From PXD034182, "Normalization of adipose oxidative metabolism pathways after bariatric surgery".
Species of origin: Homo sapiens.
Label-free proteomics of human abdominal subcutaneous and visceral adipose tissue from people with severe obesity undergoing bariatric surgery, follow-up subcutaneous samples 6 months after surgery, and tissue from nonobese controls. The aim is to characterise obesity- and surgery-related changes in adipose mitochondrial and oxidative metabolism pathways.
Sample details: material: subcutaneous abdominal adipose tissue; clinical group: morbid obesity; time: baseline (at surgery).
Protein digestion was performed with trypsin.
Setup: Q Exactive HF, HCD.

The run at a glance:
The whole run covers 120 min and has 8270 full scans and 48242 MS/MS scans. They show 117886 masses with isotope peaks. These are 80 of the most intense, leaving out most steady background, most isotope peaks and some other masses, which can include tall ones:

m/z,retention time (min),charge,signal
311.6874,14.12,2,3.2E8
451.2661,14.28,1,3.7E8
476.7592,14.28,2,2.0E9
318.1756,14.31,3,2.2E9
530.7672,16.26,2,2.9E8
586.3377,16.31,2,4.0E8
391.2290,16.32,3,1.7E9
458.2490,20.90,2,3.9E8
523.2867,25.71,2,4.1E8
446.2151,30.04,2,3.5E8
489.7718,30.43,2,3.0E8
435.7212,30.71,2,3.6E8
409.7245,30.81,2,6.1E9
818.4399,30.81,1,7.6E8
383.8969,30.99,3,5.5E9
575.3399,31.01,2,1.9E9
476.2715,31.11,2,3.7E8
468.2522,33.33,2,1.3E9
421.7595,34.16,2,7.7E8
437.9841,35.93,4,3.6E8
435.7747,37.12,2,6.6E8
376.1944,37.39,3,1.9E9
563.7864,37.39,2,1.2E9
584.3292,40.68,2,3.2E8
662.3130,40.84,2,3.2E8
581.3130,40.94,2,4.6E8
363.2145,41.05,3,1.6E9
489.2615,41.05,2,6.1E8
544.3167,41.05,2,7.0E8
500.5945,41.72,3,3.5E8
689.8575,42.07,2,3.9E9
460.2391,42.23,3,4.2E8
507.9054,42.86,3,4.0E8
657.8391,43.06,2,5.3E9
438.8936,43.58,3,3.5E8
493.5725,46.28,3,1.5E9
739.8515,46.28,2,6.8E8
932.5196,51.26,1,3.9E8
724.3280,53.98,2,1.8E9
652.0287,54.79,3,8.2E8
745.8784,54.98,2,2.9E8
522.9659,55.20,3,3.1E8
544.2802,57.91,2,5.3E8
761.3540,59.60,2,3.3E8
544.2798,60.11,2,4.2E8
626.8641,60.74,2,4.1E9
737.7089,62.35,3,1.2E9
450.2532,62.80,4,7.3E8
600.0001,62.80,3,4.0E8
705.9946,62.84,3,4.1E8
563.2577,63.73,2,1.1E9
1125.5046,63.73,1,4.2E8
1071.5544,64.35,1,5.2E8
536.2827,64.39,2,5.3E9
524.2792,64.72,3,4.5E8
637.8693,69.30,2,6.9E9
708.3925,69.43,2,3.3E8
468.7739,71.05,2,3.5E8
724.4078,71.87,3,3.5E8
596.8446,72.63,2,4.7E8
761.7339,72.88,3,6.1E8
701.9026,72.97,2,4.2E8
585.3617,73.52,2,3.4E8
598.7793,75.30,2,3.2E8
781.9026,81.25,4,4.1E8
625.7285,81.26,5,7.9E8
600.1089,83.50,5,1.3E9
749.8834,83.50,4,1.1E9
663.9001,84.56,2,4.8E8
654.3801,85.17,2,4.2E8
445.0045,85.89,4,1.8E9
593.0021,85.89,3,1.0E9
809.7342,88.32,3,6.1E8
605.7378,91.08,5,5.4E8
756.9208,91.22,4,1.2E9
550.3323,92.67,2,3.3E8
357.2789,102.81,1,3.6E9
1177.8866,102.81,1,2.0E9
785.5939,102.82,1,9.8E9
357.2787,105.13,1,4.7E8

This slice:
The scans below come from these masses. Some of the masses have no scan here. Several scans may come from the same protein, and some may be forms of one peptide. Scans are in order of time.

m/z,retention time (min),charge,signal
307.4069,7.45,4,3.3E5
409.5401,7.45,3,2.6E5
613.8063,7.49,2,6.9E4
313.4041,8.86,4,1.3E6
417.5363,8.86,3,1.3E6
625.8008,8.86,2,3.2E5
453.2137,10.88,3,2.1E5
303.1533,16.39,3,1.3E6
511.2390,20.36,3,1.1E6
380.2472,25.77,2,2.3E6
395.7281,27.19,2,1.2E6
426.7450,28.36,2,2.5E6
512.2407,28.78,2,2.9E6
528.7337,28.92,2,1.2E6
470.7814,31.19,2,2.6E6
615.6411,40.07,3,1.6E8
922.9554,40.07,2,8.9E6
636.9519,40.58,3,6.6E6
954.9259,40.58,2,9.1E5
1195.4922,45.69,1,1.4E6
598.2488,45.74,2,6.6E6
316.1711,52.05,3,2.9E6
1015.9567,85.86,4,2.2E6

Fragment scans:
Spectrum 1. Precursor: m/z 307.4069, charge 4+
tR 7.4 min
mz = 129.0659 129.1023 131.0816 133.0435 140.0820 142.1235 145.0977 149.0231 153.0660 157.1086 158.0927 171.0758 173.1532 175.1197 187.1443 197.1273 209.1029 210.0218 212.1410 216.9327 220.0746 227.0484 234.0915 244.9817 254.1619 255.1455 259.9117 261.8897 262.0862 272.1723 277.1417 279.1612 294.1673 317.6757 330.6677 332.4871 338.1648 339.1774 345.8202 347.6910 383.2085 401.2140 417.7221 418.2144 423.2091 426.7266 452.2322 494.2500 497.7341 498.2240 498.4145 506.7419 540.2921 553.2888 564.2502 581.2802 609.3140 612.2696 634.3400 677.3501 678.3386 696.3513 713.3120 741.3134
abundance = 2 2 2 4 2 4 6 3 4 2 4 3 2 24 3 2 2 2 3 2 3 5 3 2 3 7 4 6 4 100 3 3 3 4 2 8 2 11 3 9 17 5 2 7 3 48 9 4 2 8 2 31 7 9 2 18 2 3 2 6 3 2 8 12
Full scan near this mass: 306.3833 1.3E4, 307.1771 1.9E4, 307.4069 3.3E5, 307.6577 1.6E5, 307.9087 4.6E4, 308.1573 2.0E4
Ranked matches:
1) ITC[+57.0215]SAHREPR - 0.99
Annotation: 175.12 [y1 +R]; 272.17 [y2 +P]; 401.21 [y3 +E]; 279.16 [y4++ +R]; 347.69 [y5++ +H]; 383.21 [y6++ +A]; 426.73 [y7++ +S]; 506.74 [y8++ +C[+57.0215]]; 338.16 [y8+++]; 157.11 [y1-H2O]; 158.09 [y1-NH3]; 254.16 [y2-H2O]; 255.15 [y2-NH3]; 540.29 [y4-NH3]; 677.35 [y5-NH3]; 339.18 [y5-NH3++]; 417.72 [y7-H2O++]; 418.21 [y7-NH3++]; 497.73 [y8-H2O++]; 498.22 [y8-NH3++]; 197.13 [b2-H2O]; 187.14 [a2]; 209.10 [int AH]; 234.09 [int TC[+57.0215]-CO]; 262.09 [int TC[+57.0215]]; 294.17 [int HR]; 423.21 [int HRE]; 494.25 [int AHRE]; 133.04 [C(cam) immonium]

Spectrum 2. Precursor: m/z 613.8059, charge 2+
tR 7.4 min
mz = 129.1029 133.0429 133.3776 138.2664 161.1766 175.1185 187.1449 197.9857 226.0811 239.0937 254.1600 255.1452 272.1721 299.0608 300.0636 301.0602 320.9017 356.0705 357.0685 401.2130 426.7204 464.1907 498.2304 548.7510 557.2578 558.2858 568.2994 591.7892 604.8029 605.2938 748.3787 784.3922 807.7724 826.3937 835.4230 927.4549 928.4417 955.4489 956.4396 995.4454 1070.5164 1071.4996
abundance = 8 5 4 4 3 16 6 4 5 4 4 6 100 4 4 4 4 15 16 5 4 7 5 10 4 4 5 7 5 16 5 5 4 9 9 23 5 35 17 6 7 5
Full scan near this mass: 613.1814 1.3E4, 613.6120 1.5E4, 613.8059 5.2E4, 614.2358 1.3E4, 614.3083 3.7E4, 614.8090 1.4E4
The same neutral mass as scan 1, in a different charge state and at about the same time. Shared peaks include that scan's y1, y2, y3 and y7++.
Ranked matches:
1) ITC[+57.0215]SAHREPR - 0.98
Annotation: 175.12 [y1 +R]; 272.17 [y2 +P]; 401.21 [y3 +E]; 426.72 [y7++]; 557.26 [y9++ +TC[+57.0215]]; 826.39 [b7]; 955.45 [b8 +E]; 254.16 [y2-H2O]; 255.15 [y2-NH3]; 748.38 [y6-NH3]; 835.42 [y7-NH3]; 995.45 [y8-NH3]; 498.23 [y8-NH3++]; 548.75 [y9-NH3++]; 187.14 [a2]; 604.80 [p-H2O++]; 605.29 [p-NH3++]; 133.04 [C(cam) immonium]

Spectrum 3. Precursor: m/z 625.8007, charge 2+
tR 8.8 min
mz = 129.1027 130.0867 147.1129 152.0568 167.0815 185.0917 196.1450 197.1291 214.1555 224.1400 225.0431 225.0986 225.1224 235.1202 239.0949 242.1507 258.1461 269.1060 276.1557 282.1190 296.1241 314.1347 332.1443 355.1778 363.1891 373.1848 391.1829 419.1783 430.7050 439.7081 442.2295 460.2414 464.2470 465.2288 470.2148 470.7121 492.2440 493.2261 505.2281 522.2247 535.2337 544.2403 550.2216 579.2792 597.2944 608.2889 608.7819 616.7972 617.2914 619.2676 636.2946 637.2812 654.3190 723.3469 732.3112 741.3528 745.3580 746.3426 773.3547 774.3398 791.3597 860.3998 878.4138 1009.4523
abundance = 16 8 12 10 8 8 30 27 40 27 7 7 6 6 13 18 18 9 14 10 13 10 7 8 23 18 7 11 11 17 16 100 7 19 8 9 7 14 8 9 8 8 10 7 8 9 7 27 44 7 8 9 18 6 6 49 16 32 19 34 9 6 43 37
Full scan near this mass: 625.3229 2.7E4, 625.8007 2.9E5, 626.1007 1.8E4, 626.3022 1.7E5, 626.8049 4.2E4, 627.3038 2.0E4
Ranked matches:
1) QLMHSGHPSEK - 0.99
Annotation: 147.11 [y1 +K]; 276.16 [y2 +E]; 363.19 [y3 +S]; 460.24 [y4 +P]; 597.29 [y5 +H]; 654.32 [y6 +G]; 741.35 [y7 +S]; 878.41 [y8 +H]; 439.71 [y8++]; 1009.45 [y9 +M]; 505.23 [y9++]; 242.15 [b2 +QL]; 373.18 [b3 +M]; 791.36 [b7]; 129.10 [y1-H2O]; 130.09 [y1-NH3]; 258.15 [y2-H2O]; 442.23 [y4-H2O]; 723.35 [y7-H2O]; 860.40 [y8-H2O]; 430.71 [y8-H2O++]; 224.14 [b2-H2O]; 225.12 [b2-NH3]; 355.18 [b3-H2O]; 492.24 [b4-H2O]; 493.23 [b4-NH3]; 579.28 [b5-H2O]; 636.29 [b6-H2O]; 637.28 [b6-NH3]; 773.35 [b7-H2O]; 774.34 [b7-NH3]; 544.24 [b10-NH3++]; 214.16 [a2]; 616.80 [p-H2O++]; 617.29 [p-NH3++]; 167.08 [int PS-H2O]; 185.09 [int PS]; 225.10 [int HS]; 235.12 [int HP]; 269.11 [int MH]; 282.12 [int HSG]; 296.12 [int PSE-H2O]; 314.13 [int PSE]; 419.18 [int HSGH]

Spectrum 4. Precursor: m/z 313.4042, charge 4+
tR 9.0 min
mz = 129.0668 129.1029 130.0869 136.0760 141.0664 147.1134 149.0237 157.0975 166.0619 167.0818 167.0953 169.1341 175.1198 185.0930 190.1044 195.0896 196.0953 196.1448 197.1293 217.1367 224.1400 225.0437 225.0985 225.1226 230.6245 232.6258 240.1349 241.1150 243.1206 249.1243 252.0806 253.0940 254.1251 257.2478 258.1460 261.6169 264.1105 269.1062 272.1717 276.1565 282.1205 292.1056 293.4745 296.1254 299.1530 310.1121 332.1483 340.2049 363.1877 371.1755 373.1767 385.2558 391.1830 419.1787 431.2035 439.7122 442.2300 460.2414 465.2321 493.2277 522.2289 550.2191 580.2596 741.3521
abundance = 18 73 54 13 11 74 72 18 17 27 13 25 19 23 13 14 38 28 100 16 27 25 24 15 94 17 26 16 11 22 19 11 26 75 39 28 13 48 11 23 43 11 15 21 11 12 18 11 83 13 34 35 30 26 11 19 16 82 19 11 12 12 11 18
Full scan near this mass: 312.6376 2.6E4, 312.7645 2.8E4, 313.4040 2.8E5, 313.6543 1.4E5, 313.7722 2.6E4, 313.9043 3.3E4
Same neutral mass as scan 3, at another charge and at about the same time. Shared peaks include that scan's y1, y2, y3, y4, y7 and y8++.
Ranked matches:
1) QLMHSGHPSEK - 0.99
Annotation: 147.11 [y1 +K]; 276.16 [y2 +E]; 363.19 [y3 +S]; 460.24 [y4 +P]; 230.62 [y4++]; 299.15 [y5++ +H]; 741.35 [y7 +SG]; 371.18 [y7++]; 439.71 [y8++ +H]; 293.47 [y8+++]; 129.10 [y1-H2O]; 130.09 [y1-NH3]; 258.15 [y2-H2O]; 442.23 [y4-H2O]; 431.20 [y8-NH3++]; 224.14 [b2-H2O]; 225.12 [b2-NH3]; 493.23 [b4-NH3]; 580.26 [b5-NH3]; 264.11 [int HSG-H2O]; 282.12 [int HSG]; 419.18 [int HSGH]

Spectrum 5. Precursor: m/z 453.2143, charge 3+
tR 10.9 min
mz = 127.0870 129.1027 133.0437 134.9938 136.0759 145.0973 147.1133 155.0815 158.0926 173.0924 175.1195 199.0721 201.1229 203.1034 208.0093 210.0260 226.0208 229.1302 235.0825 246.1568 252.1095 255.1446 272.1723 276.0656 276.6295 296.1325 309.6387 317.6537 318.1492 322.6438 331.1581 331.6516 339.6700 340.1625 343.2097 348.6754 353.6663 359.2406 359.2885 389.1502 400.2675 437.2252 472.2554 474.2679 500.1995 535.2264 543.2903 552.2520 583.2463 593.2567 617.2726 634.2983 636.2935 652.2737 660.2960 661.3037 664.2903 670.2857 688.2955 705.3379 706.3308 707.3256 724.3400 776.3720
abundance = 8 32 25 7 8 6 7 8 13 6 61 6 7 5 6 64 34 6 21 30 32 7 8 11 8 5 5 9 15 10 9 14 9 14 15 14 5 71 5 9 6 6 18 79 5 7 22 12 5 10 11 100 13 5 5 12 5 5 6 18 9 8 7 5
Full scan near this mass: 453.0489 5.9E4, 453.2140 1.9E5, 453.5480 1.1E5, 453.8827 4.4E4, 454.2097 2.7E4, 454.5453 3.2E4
Ranked matches:
1) NHKGDTAC[+57.0215]DLAR - 0.99
Annotation: 175.12 [y1 +R]; 246.16 [y2 +A]; 359.24 [y3 +L]; 474.27 [y4 +D]; 634.30 [y5 +C[+57.0215]]; 317.65 [y5++]; 705.34 [y6 +A]; 252.11 [b2 +NH]; 437.23 [b4 +KG]; 552.25 [b5 +D]; 276.63 [b5++]; 724.34 [b7 +TA]; 500.20 [b9++ +C[+57.0215]D]; 158.09 [y1-NH3]; 229.13 [y2-NH3]; 617.27 [y5-NH3]; 235.08 [b2-NH3]; 535.23 [b5-NH3]; 318.15 [b6-H2O++]; 706.33 [b7-H2O]; 353.67 [b7-H2O++]; 145.10 [int TA-CO]; 155.08 [int TA-H2O]; 173.09 [int TA]; 276.07 [int C[+57.0215]D]; 389.15 [int C[+57.0215]DL]; 133.04 [C(cam) immonium]

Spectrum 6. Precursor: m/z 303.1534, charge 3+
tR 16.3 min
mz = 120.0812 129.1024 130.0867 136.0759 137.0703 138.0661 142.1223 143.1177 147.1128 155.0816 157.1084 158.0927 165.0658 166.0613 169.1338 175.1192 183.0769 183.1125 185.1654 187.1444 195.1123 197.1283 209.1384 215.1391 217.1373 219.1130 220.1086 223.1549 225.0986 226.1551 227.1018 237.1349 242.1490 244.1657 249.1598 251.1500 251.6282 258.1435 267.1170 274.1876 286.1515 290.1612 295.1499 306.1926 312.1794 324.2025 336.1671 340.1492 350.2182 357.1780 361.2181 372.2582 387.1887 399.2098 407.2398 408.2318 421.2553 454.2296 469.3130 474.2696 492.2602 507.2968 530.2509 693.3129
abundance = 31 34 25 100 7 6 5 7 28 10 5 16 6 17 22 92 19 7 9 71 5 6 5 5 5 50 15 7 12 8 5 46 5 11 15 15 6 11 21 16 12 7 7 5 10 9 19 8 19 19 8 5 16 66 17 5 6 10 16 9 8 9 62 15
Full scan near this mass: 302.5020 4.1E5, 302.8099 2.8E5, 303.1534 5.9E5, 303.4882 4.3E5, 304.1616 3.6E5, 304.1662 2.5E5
Ranked matches:
1) TLYMSHR - 0.99
Annotation: 175.12 [y1 +R]; 312.18 [y2 +H]; 399.21 [y3 +S]; 530.25 [y4 +M]; 693.31 [y5 +Y]; 215.14 [b2 +TL]; 157.11 [y1-H2O]; 158.09 [y1-NH3]; 295.15 [y2-NH3]; 197.13 [b2-H2O]; 187.14 [a2]; 454.23 [p++]; 136.08 [Y immonium]

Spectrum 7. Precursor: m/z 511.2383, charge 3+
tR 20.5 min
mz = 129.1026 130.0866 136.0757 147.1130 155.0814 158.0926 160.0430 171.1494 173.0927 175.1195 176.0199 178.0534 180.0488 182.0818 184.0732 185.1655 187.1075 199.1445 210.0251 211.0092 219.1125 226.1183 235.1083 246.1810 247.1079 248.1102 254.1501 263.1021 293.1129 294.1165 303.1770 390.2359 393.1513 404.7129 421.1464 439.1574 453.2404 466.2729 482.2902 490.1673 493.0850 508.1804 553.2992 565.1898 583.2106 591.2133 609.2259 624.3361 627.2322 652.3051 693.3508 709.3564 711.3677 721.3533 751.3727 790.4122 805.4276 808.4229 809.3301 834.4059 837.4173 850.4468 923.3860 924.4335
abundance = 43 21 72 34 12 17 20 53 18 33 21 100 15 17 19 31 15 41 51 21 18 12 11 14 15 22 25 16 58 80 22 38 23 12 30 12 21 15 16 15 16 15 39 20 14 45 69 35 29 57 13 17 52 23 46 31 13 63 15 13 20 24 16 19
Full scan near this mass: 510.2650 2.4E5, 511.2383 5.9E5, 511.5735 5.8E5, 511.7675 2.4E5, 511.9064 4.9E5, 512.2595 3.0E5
Ranked matches:
1) EGDHSTPPSAYGSVK - 0.99
Annotation: 147.11 [y1 +K]; 246.18 [y2 +V]; 390.24 [y4 +GS]; 553.30 [y5 +Y]; 624.34 [y6 +A]; 711.37 [y7 +S]; 808.42 [y8 +P]; 404.71 [y8++]; 453.24 [y9++ +P]; 439.16 [b4]; 627.23 [b6 +ST]; 129.10 [y1-H2O]; 130.09 [y1-NH3]; 187.11 [y4-NH3++]; 693.35 [y7-H2O]; 790.41 [y8-H2O]; 421.15 [b4-H2O]; 508.18 [b5-H2O]; 609.23 [b6-H2O]; 136.08 [Y immonium]

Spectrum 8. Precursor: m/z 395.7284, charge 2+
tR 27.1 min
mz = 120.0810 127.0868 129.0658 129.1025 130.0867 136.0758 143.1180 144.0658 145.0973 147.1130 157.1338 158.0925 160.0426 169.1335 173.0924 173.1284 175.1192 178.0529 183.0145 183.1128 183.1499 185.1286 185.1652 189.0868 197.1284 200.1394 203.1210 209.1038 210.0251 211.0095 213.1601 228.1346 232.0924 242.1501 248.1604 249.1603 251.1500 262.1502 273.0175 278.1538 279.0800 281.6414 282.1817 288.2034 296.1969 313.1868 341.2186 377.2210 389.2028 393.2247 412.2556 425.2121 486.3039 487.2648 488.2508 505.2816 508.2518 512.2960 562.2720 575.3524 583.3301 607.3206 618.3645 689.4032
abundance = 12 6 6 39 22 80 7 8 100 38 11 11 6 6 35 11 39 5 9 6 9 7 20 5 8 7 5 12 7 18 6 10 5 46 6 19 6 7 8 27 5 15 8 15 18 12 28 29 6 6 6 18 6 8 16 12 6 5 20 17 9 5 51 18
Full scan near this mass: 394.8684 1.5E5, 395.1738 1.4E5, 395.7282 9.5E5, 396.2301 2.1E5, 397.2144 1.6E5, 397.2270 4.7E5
Ranked matches:
1) TALQVMK - 0.99
Annotation: 147.11 [y1 +K]; 278.15 [y2 +M]; 377.22 [y3 +V]; 505.28 [y4 +Q]; 618.36 [y5 +L]; 689.40 [y6 +A]; 173.09 [b2 +TA]; 129.10 [y1-H2O]; 130.09 [y1-NH3]; 488.25 [y4-NH3]; 145.10 [a2]; 313.19 [int ALQ]; 341.22 [int LQV]; 412.26 [int ALQV]

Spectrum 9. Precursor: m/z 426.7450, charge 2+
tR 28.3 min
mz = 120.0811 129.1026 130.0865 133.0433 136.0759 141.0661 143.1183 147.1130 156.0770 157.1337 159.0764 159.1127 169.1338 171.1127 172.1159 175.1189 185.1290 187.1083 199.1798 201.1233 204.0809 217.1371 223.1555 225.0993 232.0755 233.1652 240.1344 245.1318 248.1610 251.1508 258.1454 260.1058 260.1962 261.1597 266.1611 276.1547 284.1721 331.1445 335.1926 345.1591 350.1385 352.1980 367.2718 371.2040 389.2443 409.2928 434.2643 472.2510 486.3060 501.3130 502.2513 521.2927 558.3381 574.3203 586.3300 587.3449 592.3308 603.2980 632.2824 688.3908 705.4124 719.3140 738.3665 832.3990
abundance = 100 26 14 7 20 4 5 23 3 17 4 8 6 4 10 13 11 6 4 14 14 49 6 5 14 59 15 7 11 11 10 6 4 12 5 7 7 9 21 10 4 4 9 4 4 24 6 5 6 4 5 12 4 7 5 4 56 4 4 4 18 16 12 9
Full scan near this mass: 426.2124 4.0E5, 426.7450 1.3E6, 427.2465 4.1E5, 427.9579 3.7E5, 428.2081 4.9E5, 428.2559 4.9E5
Ranked matches:
1) FLGLSSTK - 0.75
2) another sequence or form - 0.25
Annotation: 147.11 [y1 +K]; 248.16 [y2 +T]; 335.19 [y3 +S]; 592.33 [y6 +GLS]; 705.41 [y7 +L]; 261.16 [b2 +FL]; 129.10 [y1-H2O]; 130.09 [y1-NH3]; 574.32 [y6-H2O]; 688.39 [y7-NH3]; 233.17 [a2]; 143.12 [int LG-CO]; 171.11 [int LG]; 201.12 [int LS]; 240.13 [int GLS-H2O]; 258.15 [int GLS]; 120.08 [F immonium]
Looks chimeric with: VC[+57.0215]ALLSC[+57.0215]TSHK (3+, m/z 425.88): 260.11 [b2]; 284.17 [y2]; 331.14 [b3]; 371.20 [y3]; 472.25 [y4]; 632.28 [y5]; 719.31 [y6]; 832.40 [y7]

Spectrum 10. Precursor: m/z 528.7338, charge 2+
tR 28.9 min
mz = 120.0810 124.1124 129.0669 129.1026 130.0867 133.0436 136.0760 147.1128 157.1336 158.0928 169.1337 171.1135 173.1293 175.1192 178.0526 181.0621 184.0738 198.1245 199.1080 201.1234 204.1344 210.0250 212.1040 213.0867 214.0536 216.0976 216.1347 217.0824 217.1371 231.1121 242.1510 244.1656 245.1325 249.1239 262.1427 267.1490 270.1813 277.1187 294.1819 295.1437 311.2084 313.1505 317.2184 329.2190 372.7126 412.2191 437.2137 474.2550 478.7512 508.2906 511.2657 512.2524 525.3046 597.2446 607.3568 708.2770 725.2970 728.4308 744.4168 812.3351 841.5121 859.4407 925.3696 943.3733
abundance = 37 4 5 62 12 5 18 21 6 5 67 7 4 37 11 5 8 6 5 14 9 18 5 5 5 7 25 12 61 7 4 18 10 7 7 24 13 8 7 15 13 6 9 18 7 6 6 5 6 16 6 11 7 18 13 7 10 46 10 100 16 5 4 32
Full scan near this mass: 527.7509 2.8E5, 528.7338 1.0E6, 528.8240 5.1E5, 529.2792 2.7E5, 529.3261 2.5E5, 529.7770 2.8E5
Ranked matches:
1) IMSQC[+57.0215]FDR - 0.99
Annotation: 175.12 [y1 +R]; 437.21 [y3 +FD]; 597.24 [y4 +C[+57.0215]]; 725.30 [y5 +Q]; 812.34 [y6 +S]; 943.37 [y7 +M]; 245.13 [b2 +IM]; 158.09 [y1-NH3]; 708.28 [y5-NH3]; 925.37 [y7-H2O]; 217.14 [a2]; 120.08 [F immonium]; 133.04 [C(cam) immonium]

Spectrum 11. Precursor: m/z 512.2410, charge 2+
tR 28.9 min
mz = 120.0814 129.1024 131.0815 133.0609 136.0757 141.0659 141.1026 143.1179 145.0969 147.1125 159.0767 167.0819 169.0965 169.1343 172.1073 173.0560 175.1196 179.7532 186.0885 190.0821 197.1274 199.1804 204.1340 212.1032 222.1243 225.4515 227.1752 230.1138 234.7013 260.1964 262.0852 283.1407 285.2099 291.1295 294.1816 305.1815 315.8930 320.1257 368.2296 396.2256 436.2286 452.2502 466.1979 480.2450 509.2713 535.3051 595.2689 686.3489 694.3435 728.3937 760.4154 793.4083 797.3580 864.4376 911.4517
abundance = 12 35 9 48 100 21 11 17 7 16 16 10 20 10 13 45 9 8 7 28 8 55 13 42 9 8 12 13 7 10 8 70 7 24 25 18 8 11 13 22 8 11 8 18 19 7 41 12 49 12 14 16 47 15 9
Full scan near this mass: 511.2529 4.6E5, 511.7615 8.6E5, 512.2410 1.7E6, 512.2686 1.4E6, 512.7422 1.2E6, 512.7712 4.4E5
Ranked matches: unknown

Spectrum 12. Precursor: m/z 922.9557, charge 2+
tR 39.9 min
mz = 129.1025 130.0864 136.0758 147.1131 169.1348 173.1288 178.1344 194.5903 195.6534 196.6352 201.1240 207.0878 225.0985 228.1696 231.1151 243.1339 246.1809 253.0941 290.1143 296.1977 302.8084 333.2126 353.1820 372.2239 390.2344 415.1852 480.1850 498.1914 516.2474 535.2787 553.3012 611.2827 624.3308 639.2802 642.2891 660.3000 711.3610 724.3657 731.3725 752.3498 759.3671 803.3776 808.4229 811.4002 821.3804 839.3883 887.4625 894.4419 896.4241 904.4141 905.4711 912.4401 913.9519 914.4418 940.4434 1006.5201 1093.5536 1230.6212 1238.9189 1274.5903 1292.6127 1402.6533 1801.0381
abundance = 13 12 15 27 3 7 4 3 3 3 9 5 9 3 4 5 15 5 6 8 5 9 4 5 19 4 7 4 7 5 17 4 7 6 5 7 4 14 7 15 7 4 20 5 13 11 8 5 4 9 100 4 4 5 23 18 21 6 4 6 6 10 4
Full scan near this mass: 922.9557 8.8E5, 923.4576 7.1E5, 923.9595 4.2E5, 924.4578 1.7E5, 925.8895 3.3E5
Relative to scan 7, the neutral mass is about 313.20 Da heavier. The peaks in common include scan 7's y1, y2, y4, y5, y6, y7 and y8. Shifted by that mass: that scan's b4 to 752.35 (b7 here), b6 to 940.44 (b9 here).
Ranked matches:
1) LSLEGDHSTPPSAYGSVK - 0.99
Annotation: 147.11 [y1 +K]; 246.18 [y2 +V]; 333.21 [y3 +S]; 390.23 [y4 +G]; 553.30 [y5 +Y]; 624.33 [y6 +A]; 711.36 [y7 +S]; 808.42 [y8 +P]; 905.47 [y9 +P]; 1006.52 [y10 +T]; 1093.55 [y11 +S]; 1230.62 [y12 +H]; 1402.65 [y14 +GD]; 201.12 [b2 +LS]; 752.35 [b7]; 839.39 [b8 +S]; 940.44 [b9 +T]; 611.28 [b12++ +PPS]; 1292.61 [b13 +A]; 129.10 [y1-H2O]; 130.09 [y1-NH3]; 228.17 [y2-H2O]; 372.22 [y4-H2O]; 535.28 [y5-H2O]; 887.46 [y9-H2O]; 296.20 [b3-H2O]; 821.38 [b8-H2O]; 1274.59 [b13-H2O]; 173.13 [a2]; 724.37 [a7]; 912.44 [a9]; 913.95 [p-H2O++]; 914.44 [p-NH3++]; 207.09 [int HS-H2O]; 225.10 [int HS]; 243.13 [int LE]; 253.09 [int DH]; 353.18 [int PPSA]; 415.19 [int LEGD]; 516.25 [int PPSAY]; 136.08 [Y immonium]

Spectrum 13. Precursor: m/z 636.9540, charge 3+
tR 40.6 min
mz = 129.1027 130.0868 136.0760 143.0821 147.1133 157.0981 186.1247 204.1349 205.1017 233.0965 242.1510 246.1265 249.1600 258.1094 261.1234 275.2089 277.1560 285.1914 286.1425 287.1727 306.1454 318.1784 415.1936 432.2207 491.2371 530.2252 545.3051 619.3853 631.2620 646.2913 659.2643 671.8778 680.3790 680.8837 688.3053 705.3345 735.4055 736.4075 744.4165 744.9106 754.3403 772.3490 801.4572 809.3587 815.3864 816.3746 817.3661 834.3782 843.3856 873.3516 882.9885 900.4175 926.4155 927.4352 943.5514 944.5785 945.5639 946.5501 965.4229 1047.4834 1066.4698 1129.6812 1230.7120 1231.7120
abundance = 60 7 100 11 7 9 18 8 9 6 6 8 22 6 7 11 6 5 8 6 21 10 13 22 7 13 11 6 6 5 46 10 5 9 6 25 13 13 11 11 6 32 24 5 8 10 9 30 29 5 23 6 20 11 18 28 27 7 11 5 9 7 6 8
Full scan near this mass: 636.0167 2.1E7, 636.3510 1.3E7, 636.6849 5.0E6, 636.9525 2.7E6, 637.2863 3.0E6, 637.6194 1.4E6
Ranked matches:
1) EREDEIATMEC[+57.0215]INNGK - 0.99
Annotation: 147.11 [y1 +K]; 204.13 [y2 +G]; 318.18 [y3 +N]; 432.22 [y4 +N]; 545.31 [y5 +I]; 705.33 [y6 +C[+57.0215]]; 834.38 [y7 +E]; 965.42 [y8 +M]; 1066.47 [y9 +T]; 415.19 [b3 +ERE]; 530.23 [b4 +D]; 659.26 [b5 +E]; 772.35 [b6 +I]; 843.39 [b7 +A]; 129.10 [y1-H2O]; 130.09 [y1-NH3]; 186.12 [y2-H2O]; 688.31 [y6-NH3]; 816.37 [y7-H2O]; 754.34 [b6-H2O]; 926.42 [b8-H2O]; 815.39 [a7]

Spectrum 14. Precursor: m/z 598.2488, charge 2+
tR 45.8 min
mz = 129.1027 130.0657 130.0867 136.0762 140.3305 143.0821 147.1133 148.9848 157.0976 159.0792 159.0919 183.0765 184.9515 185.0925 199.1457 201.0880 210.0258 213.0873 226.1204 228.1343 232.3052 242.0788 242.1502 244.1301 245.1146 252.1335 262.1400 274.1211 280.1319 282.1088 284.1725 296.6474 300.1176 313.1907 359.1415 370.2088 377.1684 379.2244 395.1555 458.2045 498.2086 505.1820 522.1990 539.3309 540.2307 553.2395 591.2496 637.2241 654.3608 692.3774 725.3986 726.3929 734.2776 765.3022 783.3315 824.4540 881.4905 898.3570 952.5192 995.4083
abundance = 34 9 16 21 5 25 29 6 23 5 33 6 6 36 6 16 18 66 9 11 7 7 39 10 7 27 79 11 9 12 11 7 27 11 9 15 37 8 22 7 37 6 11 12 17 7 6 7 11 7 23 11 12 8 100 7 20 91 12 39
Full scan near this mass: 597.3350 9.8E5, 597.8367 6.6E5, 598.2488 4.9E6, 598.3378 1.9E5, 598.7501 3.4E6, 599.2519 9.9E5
Ranked matches:
1) [+42.0106]-ASPDWGYDDK - 0.99
Annotation: 147.11 [y1 +K]; 262.14 [y2 +D]; 377.17 [y3 +D]; 540.23 [y4 +Y]; 783.33 [y6 +WG]; 898.36 [y7 +D]; 995.41 [y8 +P]; 498.21 [y8++]; 201.09 [b2 +[+42.0106]-AS]; 129.10 [y1-H2O]; 130.09 [y1-NH3]; 244.13 [y2-H2O]; 245.11 [y2-NH3]; 183.08 [b2-H2O]; 280.13 [b3-H2O]; 395.16 [b4-H2O]; 157.10 [int SP-CO]; 185.09 [int SP]; 213.09 [int PD]; 282.11 [int SPD-H2O]; 300.12 [int SPD]; 522.20 [int DWGY]; 734.28 [int PDWGYD]; 136.08 [Y immonium]; 159.09 [W immonium]

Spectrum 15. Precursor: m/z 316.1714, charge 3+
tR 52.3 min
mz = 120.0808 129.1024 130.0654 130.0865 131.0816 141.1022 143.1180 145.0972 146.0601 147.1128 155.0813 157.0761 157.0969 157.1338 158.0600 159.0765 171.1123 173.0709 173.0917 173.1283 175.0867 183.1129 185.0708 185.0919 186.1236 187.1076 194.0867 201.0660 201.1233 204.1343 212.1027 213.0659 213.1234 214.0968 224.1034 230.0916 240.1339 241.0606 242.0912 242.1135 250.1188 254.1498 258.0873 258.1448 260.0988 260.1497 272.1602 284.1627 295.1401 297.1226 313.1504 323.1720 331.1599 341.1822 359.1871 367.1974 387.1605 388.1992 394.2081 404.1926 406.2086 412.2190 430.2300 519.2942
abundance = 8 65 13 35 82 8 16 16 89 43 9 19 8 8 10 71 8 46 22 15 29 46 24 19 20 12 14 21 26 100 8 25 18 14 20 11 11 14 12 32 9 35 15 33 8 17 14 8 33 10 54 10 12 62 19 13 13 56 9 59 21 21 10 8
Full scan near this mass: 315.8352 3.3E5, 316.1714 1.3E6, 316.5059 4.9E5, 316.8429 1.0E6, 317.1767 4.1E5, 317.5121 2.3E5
Ranked matches:
1) KTAEC[+57.0215]IPK - 0.50
2) PGSVQPFSK - 0.05
3) another sequence or form - 0.45
Annotation (top candidate): 147.11 [y1 +K]; 359.19 [y6++]; 430.23 [b4]; 129.10 [y1-H2O]; 130.09 [y1-NH3]; 213.12 [b2-NH3]; 284.16 [b3-NH3]; 412.22 [b4-H2O]

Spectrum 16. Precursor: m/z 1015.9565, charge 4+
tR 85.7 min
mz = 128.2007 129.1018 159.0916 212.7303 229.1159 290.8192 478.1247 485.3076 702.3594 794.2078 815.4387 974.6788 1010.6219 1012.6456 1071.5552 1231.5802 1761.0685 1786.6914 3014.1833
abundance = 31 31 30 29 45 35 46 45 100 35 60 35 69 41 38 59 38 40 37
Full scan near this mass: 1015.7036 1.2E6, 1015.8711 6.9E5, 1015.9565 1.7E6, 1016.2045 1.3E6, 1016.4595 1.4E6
Ranked matches:
1) VEIWHGGSWGTVC[+57.0215]DDSWDLDDAQVVC[+57.0215]QQLGC[+57.0215]GPALK selected as M+2 - 0.40
2) VEIWHGGSWGTVC[+57.0215]DDSWDLDDAQ[+0.9840]VVC[+57.0215]QQLGC[+57.0215]GPALK selected as M+1 - 0.20
3) another sequence or form - 0.40
Annotation (top candidate): 485.31 [y5]; 702.36 [y7 +GC[+57.0215]]; 815.44 [y8 +L]; 1071.56 [y10 +QQ]; 1231.58 [y11 +C[+57.0215]]; 229.12 [b2 +VE]; 129.10 [y1-H2O]; 159.09 [W immonium]

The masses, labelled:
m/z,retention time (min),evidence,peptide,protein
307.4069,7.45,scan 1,ITC[+57.0215]SAHREPR,CD163
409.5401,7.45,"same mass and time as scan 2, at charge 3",ITC[+57.0215]SAHREPR,CD163
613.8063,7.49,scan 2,ITC[+57.0215]SAHREPR,CD163
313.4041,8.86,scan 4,QLMHSGHPSEK,SPTBN1
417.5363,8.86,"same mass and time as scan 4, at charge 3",QLMHSGHPSEK,SPTBN1
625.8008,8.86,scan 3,QLMHSGHPSEK,SPTBN1
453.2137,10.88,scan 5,NHKGDTAC[+57.0215]DLAR,CDKN2C
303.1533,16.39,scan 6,TLYMSHR,ESYT1
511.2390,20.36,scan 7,EGDHSTPPSAYGSVK,ANXA2 (or a close relative)
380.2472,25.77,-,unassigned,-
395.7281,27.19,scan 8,TALQVMK,CDKN2C
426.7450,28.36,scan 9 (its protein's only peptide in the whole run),FLGLSSTK (uncertain),"ACOD1, if the peptide is right (rests on one peptide)"
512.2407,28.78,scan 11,unassigned,-
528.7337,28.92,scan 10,IMSQC[+57.0215]FDR,MYO1C
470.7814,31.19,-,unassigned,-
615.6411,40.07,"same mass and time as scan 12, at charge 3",LSLEGDHSTPPSAYGSVK,ANXA2 (or a close relative)
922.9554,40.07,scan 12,LSLEGDHSTPPSAYGSVK,ANXA2 (or a close relative)
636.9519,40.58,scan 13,EREDEIATMEC[+57.0215]INNGK,ALDH9A1
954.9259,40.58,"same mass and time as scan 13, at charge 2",EREDEIATMEC[+57.0215]INNGK,ALDH9A1
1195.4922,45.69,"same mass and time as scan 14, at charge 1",[+42.0106]-ASPDWGYDDK,CA1
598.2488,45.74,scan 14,[+42.0106]-ASPDWGYDDK,CA1
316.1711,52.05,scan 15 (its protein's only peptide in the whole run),KTAEC[+57.0215]IPK (uncertain),"PPP1R1A, if the peptide is right (rests on one peptide)"
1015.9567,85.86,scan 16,VEIWHGGSWGTVC[+57.0215]DDSWDLDDAQVVC[+57.0215]QQLGC[+57.0215]GPALK selected as M+2 (only a guess),"CD163, if the peptide is right"

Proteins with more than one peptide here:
- Scans 5 and 8: 2 peptides of Cyclin-dependent kinase 4 inhibitor C (CDKN2C, P42773). These scans cover residues 40-46 and 134-145 of its 168 residues.
- Scans 7 and 12: 2 peptides of Annexin A2 (ANXA2, P07355). These scans cover residues 11-28 of its 339 residues. Each could also come from a close relative.